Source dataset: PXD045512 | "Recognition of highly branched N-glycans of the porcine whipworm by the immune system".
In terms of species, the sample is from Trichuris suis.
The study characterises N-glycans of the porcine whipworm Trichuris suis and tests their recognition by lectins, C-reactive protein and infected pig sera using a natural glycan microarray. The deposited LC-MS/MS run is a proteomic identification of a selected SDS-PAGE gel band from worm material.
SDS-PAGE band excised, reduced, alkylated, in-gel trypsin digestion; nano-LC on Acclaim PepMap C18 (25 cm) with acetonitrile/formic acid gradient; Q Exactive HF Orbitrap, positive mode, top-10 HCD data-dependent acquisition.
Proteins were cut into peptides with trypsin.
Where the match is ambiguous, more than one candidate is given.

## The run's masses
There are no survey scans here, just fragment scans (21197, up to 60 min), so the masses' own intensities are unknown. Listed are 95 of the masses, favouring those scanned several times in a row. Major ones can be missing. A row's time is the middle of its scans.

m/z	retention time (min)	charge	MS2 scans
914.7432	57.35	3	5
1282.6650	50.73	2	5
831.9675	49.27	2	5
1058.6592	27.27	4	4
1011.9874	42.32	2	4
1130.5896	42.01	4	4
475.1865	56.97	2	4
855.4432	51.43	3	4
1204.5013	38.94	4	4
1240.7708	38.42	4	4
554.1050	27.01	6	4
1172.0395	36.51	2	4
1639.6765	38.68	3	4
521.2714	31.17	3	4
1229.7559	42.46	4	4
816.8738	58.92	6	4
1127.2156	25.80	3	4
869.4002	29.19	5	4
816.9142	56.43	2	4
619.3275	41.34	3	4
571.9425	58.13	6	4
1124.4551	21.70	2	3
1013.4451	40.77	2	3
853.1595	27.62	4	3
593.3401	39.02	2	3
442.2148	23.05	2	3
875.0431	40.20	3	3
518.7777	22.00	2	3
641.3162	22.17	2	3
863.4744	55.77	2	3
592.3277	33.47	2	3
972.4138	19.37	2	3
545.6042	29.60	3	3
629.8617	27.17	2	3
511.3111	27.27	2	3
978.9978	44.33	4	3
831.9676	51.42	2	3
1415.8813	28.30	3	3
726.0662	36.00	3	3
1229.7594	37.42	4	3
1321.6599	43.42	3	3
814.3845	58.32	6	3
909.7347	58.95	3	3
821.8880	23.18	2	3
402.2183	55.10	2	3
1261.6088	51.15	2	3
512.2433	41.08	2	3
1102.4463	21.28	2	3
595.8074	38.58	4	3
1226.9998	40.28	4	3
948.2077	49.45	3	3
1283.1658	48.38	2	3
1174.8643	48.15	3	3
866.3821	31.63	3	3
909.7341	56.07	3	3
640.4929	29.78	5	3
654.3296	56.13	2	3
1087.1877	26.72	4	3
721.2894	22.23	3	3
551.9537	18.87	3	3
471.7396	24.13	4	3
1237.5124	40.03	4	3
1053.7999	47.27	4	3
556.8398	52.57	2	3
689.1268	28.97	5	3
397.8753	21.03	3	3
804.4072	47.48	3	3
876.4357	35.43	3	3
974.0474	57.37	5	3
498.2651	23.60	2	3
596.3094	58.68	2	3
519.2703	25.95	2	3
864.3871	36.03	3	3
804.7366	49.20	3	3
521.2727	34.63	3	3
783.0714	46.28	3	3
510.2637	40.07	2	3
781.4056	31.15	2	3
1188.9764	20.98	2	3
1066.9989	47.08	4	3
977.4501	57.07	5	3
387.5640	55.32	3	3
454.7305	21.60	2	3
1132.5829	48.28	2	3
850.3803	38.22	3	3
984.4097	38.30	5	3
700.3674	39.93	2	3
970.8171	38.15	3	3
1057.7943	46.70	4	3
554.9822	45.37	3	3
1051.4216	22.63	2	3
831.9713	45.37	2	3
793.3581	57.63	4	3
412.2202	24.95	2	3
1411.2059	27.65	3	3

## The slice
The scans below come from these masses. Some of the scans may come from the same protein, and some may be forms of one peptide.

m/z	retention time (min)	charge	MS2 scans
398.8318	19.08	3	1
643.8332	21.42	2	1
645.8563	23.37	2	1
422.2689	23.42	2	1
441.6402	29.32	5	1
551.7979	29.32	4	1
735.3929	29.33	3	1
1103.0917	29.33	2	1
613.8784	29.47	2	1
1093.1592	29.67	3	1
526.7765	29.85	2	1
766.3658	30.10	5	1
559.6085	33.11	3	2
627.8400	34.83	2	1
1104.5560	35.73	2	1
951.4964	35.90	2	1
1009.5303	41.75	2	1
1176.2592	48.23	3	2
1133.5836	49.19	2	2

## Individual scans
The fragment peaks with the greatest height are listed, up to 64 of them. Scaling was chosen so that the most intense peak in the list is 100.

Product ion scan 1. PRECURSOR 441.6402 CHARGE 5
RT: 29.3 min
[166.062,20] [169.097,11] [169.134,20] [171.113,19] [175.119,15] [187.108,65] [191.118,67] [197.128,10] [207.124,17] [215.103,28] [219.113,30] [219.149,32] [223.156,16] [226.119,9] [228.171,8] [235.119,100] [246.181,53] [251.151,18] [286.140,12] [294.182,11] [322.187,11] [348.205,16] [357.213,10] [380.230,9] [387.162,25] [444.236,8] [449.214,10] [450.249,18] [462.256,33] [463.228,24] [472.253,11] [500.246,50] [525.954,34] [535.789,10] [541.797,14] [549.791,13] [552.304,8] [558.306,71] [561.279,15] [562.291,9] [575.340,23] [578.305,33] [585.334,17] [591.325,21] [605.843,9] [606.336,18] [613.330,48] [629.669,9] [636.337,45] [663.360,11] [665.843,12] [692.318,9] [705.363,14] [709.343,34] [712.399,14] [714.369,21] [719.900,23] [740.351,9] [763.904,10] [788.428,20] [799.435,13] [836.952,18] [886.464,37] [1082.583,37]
Marked peaks:
m/z 191.118: a2
m/z 219.113: b2
m/z 228.171: y2-H2O
m/z 246.181: y2
m/z 286.140: int AVD
m/z 348.205: int PHI
m/z 357.213: y3-H2O
m/z 449.214: int DVPH
m/z 462.256: y4
m/z 463.228: int PHID
m/z 525.954: y14 3+
m/z 541.797: y10 2+
m/z 558.306: y15 3+
m/z 575.340: y5
m/z 591.325: y16 3+
m/z 605.843: y11 2+
m/z 629.669: y17 3+
m/z 663.360: y12 2+
m/z 712.399: y6
m/z 719.900: y13 2+
m/z 788.428: y14 2+
m/z 799.435: y7
m/z 836.952: y15 2+
m/z 886.464: y8
m/z 1082.583: y10
Rank 1: FAVDVPHIDKPVSSHLSEVK (prob. 0.99)
Source protein: Propionyl-CoA carboxylase alpha chain, mitochondrial (M513_06732, A0A085M555)

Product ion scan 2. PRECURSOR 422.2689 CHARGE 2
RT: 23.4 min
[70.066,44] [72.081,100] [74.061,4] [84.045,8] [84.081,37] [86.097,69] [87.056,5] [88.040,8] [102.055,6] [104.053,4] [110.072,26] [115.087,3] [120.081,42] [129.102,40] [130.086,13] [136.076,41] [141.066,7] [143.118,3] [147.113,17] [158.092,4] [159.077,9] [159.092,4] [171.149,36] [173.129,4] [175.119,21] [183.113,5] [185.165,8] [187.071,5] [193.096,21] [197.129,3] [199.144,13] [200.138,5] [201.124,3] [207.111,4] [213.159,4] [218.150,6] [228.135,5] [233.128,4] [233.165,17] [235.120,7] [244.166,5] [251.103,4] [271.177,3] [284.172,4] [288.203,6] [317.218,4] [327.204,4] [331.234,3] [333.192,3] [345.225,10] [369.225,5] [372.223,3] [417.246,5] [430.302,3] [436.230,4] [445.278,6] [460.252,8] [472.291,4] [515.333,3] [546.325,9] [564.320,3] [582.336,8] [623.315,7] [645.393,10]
Marked peaks:
m/z 72.081: imm(V)
m/z 74.061: imm(T)
m/z 84.081: imm(K-NH3)
m/z 86.097: imm(L/I)
m/z 129.102: y1-H2O
m/z 130.086: y1-NH3
m/z 147.113: y1
m/z 171.149: a2
m/z 199.144: b2
m/z 317.218: y3
m/z 445.278: y5
m/z 546.325: y6
m/z 645.393: y7
Rank 1: VVVTGAGIK (prob. 0.99)
Source protein: Calponin-homology (CH) domain-containing protein (M514_18757, A0A085NHK8)

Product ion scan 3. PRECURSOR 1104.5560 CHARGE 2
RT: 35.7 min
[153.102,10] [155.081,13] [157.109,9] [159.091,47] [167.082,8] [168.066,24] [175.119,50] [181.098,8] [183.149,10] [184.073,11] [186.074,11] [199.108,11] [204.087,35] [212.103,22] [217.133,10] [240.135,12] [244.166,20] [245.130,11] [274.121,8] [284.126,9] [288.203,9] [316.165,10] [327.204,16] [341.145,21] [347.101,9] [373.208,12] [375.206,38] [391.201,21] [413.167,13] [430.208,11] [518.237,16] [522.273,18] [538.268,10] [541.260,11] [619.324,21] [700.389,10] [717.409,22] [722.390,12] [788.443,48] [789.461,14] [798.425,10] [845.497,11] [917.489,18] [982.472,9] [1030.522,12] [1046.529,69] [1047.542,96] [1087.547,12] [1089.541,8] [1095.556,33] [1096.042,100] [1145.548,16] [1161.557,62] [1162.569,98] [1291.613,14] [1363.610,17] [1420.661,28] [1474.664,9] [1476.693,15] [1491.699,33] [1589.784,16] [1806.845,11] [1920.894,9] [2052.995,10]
Marked peaks: no ion series assigned
Rank 1: no reliable match

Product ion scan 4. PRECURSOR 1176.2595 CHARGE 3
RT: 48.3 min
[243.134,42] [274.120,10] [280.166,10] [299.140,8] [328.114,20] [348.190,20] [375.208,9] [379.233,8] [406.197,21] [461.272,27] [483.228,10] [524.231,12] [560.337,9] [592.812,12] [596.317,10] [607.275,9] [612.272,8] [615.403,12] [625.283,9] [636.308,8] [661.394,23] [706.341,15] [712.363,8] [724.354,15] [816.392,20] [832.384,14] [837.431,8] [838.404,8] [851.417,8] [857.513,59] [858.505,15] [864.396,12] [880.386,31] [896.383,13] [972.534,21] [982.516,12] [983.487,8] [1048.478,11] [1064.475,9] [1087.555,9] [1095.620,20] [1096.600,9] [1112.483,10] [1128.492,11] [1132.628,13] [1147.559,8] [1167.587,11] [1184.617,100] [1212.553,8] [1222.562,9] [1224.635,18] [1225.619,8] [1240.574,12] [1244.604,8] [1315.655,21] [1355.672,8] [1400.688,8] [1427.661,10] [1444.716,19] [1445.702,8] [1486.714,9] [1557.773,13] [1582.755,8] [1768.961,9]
Marked peaks: no ion series assigned
Rank 1: none found

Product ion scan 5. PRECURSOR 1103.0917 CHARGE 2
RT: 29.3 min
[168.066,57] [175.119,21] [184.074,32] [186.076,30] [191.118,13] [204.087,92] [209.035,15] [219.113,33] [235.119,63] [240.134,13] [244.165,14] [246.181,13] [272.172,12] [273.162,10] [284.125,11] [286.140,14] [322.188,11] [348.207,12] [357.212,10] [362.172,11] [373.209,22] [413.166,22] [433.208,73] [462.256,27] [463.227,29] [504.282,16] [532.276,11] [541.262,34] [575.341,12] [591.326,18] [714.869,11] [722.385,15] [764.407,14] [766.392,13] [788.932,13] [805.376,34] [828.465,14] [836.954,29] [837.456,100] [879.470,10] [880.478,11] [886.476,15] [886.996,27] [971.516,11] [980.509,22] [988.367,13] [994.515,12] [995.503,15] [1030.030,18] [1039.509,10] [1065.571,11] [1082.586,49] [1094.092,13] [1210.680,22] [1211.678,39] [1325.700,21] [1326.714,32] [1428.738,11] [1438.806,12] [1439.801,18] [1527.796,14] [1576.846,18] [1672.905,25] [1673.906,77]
Marked peaks:
m/z 191.118: a2
m/z 219.113: b2
m/z 246.181: y2
m/z 286.140: int AVD
m/z 357.212: y3-H2O
m/z 433.208: b4
m/z 462.256: y4
m/z 463.227: int PHID
m/z 504.282: a5
m/z 532.276: b5
m/z 575.341: y5
m/z 591.326: int PHIDK
m/z 766.392: b7
m/z 836.954: y15 2+
m/z 837.456: y15 2+ isotope
m/z 879.470: b8
m/z 880.478: b8 isotope
m/z 1082.586: y10
m/z 1210.680: y11
m/z 1211.678: y11 isotope
m/z 1325.700: y12
m/z 1326.714: y12 isotope
m/z 1672.905: y15
m/z 1673.906: y15 isotope
Rank 1: FAVDVPHIDKPVSSHLSEVK picked at isotope +1 (prob. 0.99)
Source protein: Propionyl-CoA carboxylase alpha chain, mitochondrial (M513_06732, A0A085M555)

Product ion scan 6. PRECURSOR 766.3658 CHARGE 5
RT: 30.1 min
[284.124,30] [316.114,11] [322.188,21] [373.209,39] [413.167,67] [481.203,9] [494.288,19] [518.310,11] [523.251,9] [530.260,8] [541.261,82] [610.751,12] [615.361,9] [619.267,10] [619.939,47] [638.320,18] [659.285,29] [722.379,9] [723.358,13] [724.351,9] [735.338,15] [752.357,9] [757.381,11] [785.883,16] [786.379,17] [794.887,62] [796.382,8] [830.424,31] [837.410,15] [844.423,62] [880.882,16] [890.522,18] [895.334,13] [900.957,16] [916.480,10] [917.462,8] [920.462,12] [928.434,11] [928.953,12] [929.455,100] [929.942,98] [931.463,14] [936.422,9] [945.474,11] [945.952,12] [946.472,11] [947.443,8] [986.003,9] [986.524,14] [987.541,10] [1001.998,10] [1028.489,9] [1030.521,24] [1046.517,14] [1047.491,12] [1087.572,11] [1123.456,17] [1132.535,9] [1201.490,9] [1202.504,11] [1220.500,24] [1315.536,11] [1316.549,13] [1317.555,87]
Marked peaks: no ion series assigned
Rank 1: no reliable match

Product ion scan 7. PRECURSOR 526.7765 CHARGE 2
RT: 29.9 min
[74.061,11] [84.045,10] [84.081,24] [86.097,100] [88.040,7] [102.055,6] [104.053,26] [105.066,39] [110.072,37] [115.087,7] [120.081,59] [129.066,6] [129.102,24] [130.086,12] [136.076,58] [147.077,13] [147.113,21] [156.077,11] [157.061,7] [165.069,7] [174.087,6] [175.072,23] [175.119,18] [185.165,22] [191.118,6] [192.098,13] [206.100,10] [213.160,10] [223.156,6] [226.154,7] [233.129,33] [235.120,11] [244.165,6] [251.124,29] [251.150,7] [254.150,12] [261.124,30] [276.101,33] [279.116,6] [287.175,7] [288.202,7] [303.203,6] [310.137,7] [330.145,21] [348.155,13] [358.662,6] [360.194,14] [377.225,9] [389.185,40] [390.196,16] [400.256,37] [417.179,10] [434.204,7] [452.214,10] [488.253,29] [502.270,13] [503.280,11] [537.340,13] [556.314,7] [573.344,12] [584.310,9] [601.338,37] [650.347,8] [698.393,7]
Marked peaks: no ion series assigned
Rank 1: unknown

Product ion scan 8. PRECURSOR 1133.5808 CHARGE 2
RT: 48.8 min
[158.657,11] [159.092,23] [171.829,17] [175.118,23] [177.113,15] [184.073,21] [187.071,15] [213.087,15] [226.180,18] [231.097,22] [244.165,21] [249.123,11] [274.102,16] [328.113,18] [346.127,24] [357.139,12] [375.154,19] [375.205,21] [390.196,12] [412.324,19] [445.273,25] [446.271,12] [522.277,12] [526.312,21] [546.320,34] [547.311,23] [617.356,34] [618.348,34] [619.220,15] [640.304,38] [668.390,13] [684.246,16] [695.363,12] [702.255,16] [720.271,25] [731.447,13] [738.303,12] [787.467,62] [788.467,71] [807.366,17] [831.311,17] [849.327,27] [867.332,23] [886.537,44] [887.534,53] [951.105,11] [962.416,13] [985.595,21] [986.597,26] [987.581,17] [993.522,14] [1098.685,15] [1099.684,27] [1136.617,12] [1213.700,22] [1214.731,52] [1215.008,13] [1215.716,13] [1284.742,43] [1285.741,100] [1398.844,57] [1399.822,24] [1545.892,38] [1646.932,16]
Marked peaks: no ion series assigned
Rank 1: unidentified
Seems to contain ions of: SGETEDTFIADLVVGLATGQIK, 2+, precursor 1132.58. Ions: b3 274.102, b4 375.154, y5 546.320, b6 619.220, b7 720.271, y8 787.467, b8 867.332, y9 886.537, y11 1098.685

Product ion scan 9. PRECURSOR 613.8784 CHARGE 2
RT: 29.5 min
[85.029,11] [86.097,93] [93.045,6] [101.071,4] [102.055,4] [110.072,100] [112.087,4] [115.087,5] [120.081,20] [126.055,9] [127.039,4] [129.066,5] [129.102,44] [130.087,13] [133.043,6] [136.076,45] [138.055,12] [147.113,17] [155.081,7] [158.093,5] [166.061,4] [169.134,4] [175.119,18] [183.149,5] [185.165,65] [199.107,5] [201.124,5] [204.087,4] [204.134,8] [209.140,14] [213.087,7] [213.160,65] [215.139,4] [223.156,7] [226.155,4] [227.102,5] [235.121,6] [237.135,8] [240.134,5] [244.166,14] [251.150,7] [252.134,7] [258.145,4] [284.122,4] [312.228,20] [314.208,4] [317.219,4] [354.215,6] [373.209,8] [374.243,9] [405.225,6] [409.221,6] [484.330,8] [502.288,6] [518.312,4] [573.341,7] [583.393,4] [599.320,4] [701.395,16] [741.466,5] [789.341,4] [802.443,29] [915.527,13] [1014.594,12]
Marked peaks:
m/z 86.097: imm(L/I)
m/z 101.071: imm(Q)
m/z 129.066: int GA
m/z 129.102: y1-H2O
m/z 130.087: y1-NH3
m/z 147.113: y1
m/z 185.165: a2
m/z 204.134: y2
m/z 213.160: b2
m/z 215.139: int IT
m/z 312.228: b3
m/z 314.208: int VIT
m/z 317.219: y3
m/z 374.243: y4
m/z 573.341: y6
m/z 701.395: y8
m/z 802.443: y9
m/z 915.527: y10
m/z 1014.594: y11
Rank 1: VIVITGAAQGIGK (prob. 0.99)
Source protein: JmjC domain-containing protein 5 (M514_09711, A0A085N2G3)

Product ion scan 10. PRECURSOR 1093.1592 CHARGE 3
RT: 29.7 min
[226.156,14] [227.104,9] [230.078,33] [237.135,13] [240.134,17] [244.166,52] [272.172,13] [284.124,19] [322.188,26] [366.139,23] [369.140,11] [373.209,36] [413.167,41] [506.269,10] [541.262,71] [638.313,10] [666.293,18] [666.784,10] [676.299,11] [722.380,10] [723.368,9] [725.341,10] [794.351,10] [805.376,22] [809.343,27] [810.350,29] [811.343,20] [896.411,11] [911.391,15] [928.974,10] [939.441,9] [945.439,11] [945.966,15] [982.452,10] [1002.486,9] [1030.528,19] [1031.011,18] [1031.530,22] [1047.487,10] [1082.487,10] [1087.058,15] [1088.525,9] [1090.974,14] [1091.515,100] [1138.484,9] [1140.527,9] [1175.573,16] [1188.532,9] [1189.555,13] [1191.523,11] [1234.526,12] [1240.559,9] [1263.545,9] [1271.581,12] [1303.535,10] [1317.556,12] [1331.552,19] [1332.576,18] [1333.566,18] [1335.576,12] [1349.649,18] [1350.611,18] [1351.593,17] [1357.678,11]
Marked peaks: no ion series assigned
Rank 1: unknown

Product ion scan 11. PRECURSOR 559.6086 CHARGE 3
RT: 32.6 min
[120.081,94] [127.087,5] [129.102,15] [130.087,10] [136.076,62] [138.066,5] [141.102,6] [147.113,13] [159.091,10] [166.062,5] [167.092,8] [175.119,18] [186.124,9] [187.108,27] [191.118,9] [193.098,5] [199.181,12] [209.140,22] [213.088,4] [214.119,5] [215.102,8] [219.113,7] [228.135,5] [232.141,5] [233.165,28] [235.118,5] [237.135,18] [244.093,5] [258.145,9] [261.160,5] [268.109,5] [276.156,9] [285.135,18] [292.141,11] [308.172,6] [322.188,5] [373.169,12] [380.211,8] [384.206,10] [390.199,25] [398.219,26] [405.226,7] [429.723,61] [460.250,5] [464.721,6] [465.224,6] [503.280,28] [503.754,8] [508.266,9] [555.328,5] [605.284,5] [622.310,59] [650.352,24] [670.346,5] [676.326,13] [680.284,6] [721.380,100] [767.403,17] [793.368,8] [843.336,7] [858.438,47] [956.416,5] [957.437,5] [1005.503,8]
Marked peaks: no ion series assigned
Rank 1: not identified
Seems to contain ions of: IFHVNWFR, 2+, precursor 559.80. Ions: y1 175.119, b2 261.160, y2 322.188, b3 398.219, y3 508.266, y4 622.310, y5 721.380, y6 858.438, y7 1005.503

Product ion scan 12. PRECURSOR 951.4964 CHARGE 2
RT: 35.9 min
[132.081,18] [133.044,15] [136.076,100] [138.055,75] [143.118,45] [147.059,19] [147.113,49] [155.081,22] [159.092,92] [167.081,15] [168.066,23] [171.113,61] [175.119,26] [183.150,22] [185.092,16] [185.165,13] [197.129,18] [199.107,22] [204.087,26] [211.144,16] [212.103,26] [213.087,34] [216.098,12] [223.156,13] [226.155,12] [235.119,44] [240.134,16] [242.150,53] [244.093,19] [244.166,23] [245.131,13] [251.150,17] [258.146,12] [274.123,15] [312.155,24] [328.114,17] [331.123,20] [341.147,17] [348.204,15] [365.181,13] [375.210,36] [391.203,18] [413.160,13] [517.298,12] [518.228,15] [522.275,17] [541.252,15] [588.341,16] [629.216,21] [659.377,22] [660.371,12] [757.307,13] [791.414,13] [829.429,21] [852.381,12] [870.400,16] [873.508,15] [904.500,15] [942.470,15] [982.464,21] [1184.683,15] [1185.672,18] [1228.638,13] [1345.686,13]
Marked peaks: no ion series assigned
Rank 1: none found

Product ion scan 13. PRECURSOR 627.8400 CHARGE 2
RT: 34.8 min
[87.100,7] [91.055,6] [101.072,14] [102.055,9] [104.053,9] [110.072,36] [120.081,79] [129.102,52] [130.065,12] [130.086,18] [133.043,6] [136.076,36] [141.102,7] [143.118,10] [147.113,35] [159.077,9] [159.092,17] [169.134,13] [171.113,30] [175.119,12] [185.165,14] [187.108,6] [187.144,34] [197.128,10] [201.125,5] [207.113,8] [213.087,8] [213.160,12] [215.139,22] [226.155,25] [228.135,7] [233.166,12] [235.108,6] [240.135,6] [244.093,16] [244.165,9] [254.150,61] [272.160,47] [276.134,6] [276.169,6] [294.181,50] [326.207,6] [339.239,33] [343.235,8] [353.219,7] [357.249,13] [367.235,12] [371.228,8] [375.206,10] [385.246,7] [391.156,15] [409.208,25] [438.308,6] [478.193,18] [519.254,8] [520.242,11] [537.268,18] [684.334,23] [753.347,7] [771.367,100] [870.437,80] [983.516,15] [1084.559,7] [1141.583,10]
Marked peaks:
m/z 101.072: imm(Q)
m/z 120.081: imm(F)
m/z 129.102: y1-H2O
m/z 130.086: y1-NH3
m/z 143.118: a2
m/z 147.113: y1
m/z 159.077: int GT
m/z 171.113: b2
m/z 185.165: int LV-CO
m/z 187.108: int VS
m/z 187.144: int TL-CO
m/z 197.128: int TL-H2O
m/z 207.113: int SF-CO
m/z 213.160: int LV
m/z 215.139: int TL
m/z 235.108: int SF
m/z 244.093: int QD
m/z 244.165: a3
m/z 254.150: b3-H2O
m/z 272.160: b3
m/z 276.134: int FQ
m/z 276.169: y2-H2O
m/z 294.181: y2
m/z 357.249: a4
m/z 367.235: b4-H2O
m/z 371.228: int GTLV
m/z 385.246: b4
m/z 409.208: y3
m/z 478.193: int SFQD
m/z 519.254: y4-H2O
m/z 520.242: y4-NH3
m/z 537.268: y4
m/z 684.334: y5
m/z 771.367: y6
m/z 870.437: y7
m/z 983.516: y8
m/z 1084.559: y9
m/z 1141.583: y10
Rank 1: LGTLVSFQDFK (prob. 0.99)
Source protein: EGF-like domain-containing protein (M513_05327, A0A085M9C5)

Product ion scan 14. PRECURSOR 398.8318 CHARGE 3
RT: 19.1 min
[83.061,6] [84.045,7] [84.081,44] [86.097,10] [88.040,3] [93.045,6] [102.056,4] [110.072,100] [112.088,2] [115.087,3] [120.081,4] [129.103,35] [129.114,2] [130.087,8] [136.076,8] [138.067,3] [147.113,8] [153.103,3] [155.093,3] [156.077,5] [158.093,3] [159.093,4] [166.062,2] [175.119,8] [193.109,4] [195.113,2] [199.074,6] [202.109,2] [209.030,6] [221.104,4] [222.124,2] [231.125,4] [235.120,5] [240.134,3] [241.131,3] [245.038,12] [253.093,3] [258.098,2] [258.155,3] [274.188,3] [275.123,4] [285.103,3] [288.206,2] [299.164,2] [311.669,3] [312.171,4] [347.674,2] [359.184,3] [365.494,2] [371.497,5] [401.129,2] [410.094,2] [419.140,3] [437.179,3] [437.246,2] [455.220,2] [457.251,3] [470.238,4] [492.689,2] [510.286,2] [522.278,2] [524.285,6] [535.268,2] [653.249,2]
Marked peaks: no ion series assigned
Rank 1: no peptide assigned

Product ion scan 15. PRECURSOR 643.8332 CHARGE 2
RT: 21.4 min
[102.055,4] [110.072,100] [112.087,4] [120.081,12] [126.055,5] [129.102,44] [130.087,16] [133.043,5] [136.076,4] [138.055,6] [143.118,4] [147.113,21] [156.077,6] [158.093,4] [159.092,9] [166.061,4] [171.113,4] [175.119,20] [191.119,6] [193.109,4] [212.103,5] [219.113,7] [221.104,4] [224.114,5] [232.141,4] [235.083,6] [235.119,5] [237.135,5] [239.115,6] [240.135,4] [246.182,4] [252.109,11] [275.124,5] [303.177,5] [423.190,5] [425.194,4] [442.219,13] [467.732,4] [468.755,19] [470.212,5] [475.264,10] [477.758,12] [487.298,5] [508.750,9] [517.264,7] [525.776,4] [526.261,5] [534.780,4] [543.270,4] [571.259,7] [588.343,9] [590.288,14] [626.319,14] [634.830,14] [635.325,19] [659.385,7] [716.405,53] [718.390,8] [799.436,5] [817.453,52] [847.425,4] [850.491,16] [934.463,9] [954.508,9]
Marked peaks:
m/z 110.072: imm(H)
m/z 112.087: imm(R-NH3)
m/z 120.081: imm(F)
m/z 158.093: y1-NH3
m/z 175.119: y1
m/z 191.119: a2
m/z 219.113: b2
m/z 221.104: int HT-H2O
m/z 224.114: int NH-CO
m/z 232.141: y2
m/z 239.115: int HT
m/z 252.109: int NH
m/z 303.177: y3
m/z 442.219: a4
m/z 468.755: y10-H2O 2+
m/z 470.212: b4
m/z 477.758: y10 2+
m/z 487.298: y5
m/z 525.776: y11-H2O 2+
m/z 534.780: y11 2+
m/z 543.270: a5
m/z 571.259: b5
m/z 588.343: y6
m/z 634.830: p-H2O 2+
m/z 635.325: p-NH3 2+
m/z 659.385: y7
m/z 716.405: y8
m/z 799.436: y9-H2O
m/z 817.453: y9
m/z 954.508: y10
Rank 1: FANHTGATAIAGR (prob. 0.99)
Source protein: Small ribosomal subunit protein uS2 (M513_03526, A0A085ME28)

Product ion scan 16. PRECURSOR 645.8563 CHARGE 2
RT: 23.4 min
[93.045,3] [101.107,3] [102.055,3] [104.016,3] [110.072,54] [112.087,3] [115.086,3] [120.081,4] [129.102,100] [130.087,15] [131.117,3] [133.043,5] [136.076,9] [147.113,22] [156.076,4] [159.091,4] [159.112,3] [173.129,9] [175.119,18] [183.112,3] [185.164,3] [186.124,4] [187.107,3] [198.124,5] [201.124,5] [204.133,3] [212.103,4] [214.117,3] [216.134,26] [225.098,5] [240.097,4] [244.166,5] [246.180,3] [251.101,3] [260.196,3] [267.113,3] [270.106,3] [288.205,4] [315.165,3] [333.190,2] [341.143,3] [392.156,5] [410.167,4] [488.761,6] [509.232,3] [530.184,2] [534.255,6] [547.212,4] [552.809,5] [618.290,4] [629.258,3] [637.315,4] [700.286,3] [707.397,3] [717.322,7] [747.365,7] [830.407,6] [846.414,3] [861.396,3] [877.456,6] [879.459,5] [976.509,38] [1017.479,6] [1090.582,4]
Marked peaks:
m/z 101.107: imm(K)
m/z 129.102: y1-H2O
m/z 130.087: y1-NH3
m/z 136.076: imm(Y)
m/z 147.113: y1
m/z 159.112: a2
m/z 187.107: b2
m/z 260.196: y2
m/z 270.106: int PGD
m/z 488.761: y9 2+
m/z 547.212: int PGDYN
m/z 552.809: y10 2+
m/z 707.397: y6
m/z 747.365: b7
m/z 861.396: b8
m/z 879.459: y8
m/z 976.509: y9
Rank 1: VSKPGDYNVAIK (prob. 0.95)
Source protein: Calponin-homology (CH) domain-containing protein (M514_18757, A0A085NHK8)

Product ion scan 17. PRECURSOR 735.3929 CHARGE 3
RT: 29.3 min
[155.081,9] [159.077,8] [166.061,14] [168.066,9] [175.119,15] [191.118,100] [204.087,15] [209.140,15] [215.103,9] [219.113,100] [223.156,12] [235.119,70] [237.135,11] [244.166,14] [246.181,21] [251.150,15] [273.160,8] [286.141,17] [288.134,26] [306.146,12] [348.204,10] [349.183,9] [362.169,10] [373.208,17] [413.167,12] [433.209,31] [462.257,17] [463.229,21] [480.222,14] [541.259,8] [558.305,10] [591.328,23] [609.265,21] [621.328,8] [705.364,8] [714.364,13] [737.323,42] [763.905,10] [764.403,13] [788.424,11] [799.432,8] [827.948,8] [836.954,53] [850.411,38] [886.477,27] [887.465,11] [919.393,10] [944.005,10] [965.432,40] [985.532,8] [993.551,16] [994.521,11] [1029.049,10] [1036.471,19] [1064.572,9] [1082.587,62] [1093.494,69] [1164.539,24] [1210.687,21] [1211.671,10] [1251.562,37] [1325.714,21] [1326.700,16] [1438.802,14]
The same neutral mass as scan 1, in a different charge state and at about the same time. The peaks in common include scan 1's b2, y2, y4, y7, y8, y10, y14 2+ and y15 2+.
Marked peaks:
m/z 191.118: a2
m/z 215.103: int VD
m/z 219.113: b2
m/z 223.156: int HI-CO
m/z 235.119: int PH
m/z 246.181: y2
m/z 251.150: int HI
m/z 286.141: int AVD
m/z 348.204: int PHI
m/z 433.209: b4
m/z 462.257: y4
m/z 463.229: int PHID
m/z 558.305: y5-NH3
m/z 591.328: int PHIDK
m/z 788.424: y14 2+
m/z 799.432: y7
m/z 827.948: y15-H2O 2+
m/z 836.954: y15 2+
m/z 886.477: y8
m/z 944.005: y17 2+
m/z 985.532: y9
m/z 993.551: y18 2+
m/z 1029.049: y19 2+
m/z 1064.572: y10-H2O
m/z 1082.587: y10
m/z 1210.687: y11
m/z 1325.714: y12
m/z 1438.802: y13
Rank 1: FAVDVPHIDKPVSSHLSEVK (prob. 0.99)
Source protein: Propionyl-CoA carboxylase alpha chain, mitochondrial (M513_06732, A0A085M555)
Looks chimeric with: AFSAGADIQEMSSR, 2+, precursor 735.34. Ions: y1 175.119, b3 306.146, y3 349.183, y4 480.222, y5 609.265, y6 737.323, y7 850.411, y8 965.432, y9 1036.471, y10 1093.494, y11 1164.539, y12 1251.562

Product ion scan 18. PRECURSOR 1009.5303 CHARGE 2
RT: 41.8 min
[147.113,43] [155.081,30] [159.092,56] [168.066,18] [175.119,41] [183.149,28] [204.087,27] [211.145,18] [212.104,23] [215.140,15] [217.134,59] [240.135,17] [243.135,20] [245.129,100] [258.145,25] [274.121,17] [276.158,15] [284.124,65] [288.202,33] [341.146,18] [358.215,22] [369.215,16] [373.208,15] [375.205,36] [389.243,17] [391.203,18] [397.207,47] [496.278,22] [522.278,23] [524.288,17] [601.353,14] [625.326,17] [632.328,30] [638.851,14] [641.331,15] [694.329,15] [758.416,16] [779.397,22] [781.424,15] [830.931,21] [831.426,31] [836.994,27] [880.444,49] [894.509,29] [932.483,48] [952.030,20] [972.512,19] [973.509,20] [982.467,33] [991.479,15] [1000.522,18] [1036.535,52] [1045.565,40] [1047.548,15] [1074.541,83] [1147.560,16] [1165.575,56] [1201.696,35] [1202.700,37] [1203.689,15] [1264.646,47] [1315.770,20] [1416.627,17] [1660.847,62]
Marked peaks:
m/z 147.113: y1
m/z 217.134: a2
m/z 245.129: b2
m/z 258.145: y2-H2O
m/z 276.158: y2
m/z 284.124: int PGE
m/z 358.215: b3
m/z 389.243: y3
m/z 397.207: int LPGE
m/z 496.278: int PGEIV
m/z 632.328: y6
m/z 641.331: b6
m/z 779.397: y7
m/z 830.931: y16 2+
m/z 831.426: y16 2+ isotope
m/z 880.444: y8
m/z 1000.522: p-H2O 2+
m/z 1036.535: y10
m/z 1147.560: y11-H2O
m/z 1165.575: y11
m/z 1264.646: y12
m/z 1660.847: y16
Rank 1: FPLPGEIVEGVTFGGEIEK (prob. 0.99)
Source protein: protein adenylyltransferase (M513_04722, A0A085MAY3)

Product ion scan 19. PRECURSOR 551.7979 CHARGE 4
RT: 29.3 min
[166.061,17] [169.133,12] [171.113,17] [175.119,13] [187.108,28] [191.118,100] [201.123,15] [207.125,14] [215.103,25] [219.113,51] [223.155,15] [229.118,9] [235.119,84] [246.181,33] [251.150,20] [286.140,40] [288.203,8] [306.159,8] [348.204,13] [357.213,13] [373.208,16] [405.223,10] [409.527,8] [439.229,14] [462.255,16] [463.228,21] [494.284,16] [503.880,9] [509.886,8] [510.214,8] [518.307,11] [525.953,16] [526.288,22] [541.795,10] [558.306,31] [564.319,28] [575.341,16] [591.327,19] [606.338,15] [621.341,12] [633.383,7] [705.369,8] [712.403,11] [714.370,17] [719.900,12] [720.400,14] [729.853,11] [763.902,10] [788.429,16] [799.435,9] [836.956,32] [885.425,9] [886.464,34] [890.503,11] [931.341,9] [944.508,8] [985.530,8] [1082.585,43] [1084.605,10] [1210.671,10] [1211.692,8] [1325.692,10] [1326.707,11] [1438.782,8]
The same neutral mass as scan 1, in a different charge state and at about the same time. Shared peaks include that scan's y10, y10 2+, y13 2+, y14 2+, y14 3+, y15 2+, y15 3+ and y16 3+.
Marked peaks:
m/z 171.113: int AV
m/z 187.108: int VS
m/z 191.118: a2
m/z 201.123: int LS
m/z 207.125: int PH-CO
m/z 215.103: int VD
m/z 219.113: b2
m/z 223.155: int HI-CO
m/z 229.118: int ID
m/z 235.119: int PH
m/z 246.181: y2
m/z 251.150: int HI
m/z 286.140: int AVD
m/z 348.204: int PHI
m/z 357.213: y3-H2O
m/z 462.255: y4
m/z 463.228: int PHID
m/z 525.953: y14 3+
m/z 526.288: y14 3+ isotope
m/z 541.795: y10 2+
m/z 558.306: y15 3+
m/z 575.341: y5
m/z 591.327: y16 3+
m/z 712.403: y6
m/z 719.900: y13 2+
m/z 720.400: y13 2+ isotope
m/z 788.429: y14 2+
m/z 799.435: y7
m/z 836.956: y15 2+
m/z 886.464: y8
m/z 985.530: y9
m/z 1082.585: y10
m/z 1210.671: y11
m/z 1438.782: y13
Rank 1: FAVDVPHIDKPVSSHLSEVK (prob. 0.99)
Source protein: Propionyl-CoA carboxylase alpha chain, mitochondrial (M513_06732, A0A085M555)

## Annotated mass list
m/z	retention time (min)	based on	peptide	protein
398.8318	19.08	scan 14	unassigned	-
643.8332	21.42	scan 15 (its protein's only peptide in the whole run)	FANHTGATAIAGR	Small ribosomal subunit protein uS2 (A0A085ME28) (rests on one peptide)
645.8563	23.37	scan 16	VSKPGDYNVAIK	Calponin-homology (CH) domain-containing protein (A0A085NHK8)
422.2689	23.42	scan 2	VVVTGAGIK	Calponin-homology (CH) domain-containing protein (A0A085NHK8)
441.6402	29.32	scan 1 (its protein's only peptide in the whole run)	FAVDVPHIDKPVSSHLSEVK	Propionyl-CoA carboxylase alpha chain, mitochondrial (A0A085M555) (rests on one peptide)
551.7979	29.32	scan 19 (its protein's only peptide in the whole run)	FAVDVPHIDKPVSSHLSEVK	Propionyl-CoA carboxylase alpha chain, mitochondrial (A0A085M555) (rests on one peptide)
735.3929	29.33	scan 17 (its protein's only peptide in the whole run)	FAVDVPHIDKPVSSHLSEVK	Propionyl-CoA carboxylase alpha chain, mitochondrial (A0A085M555) (rests on one peptide)
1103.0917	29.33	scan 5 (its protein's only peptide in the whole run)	FAVDVPHIDKPVSSHLSEVK picked at isotope +1	Propionyl-CoA carboxylase alpha chain, mitochondrial (A0A085M555) (rests on one peptide)
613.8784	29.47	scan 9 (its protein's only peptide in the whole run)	VIVITGAAQGIGK	JmjC domain-containing protein 5 (A0A085N2G3) (rests on one peptide)
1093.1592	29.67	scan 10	unassigned	-
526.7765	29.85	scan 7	unassigned	-
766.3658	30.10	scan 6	unassigned	-
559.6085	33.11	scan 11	unassigned	-
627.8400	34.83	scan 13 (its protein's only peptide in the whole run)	LGTLVSFQDFK	EGF-like domain-containing protein (A0A085M9C5) (rests on one peptide)
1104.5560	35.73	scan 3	unassigned	-
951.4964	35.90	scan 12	unassigned	-
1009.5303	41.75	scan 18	FPLPGEIVEGVTFGGEIEK	protein adenylyltransferase (A0A085MAY3)
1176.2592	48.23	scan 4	unassigned	-
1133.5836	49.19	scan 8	unassigned	-

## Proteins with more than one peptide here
- Scans 2 and 16: 2 peptides of Calponin-homology (CH) domain-containing protein (M514_18757, A0A085NHK8). These scans cover residues 1692-1700 and 1943-1954 of its 2853 residues.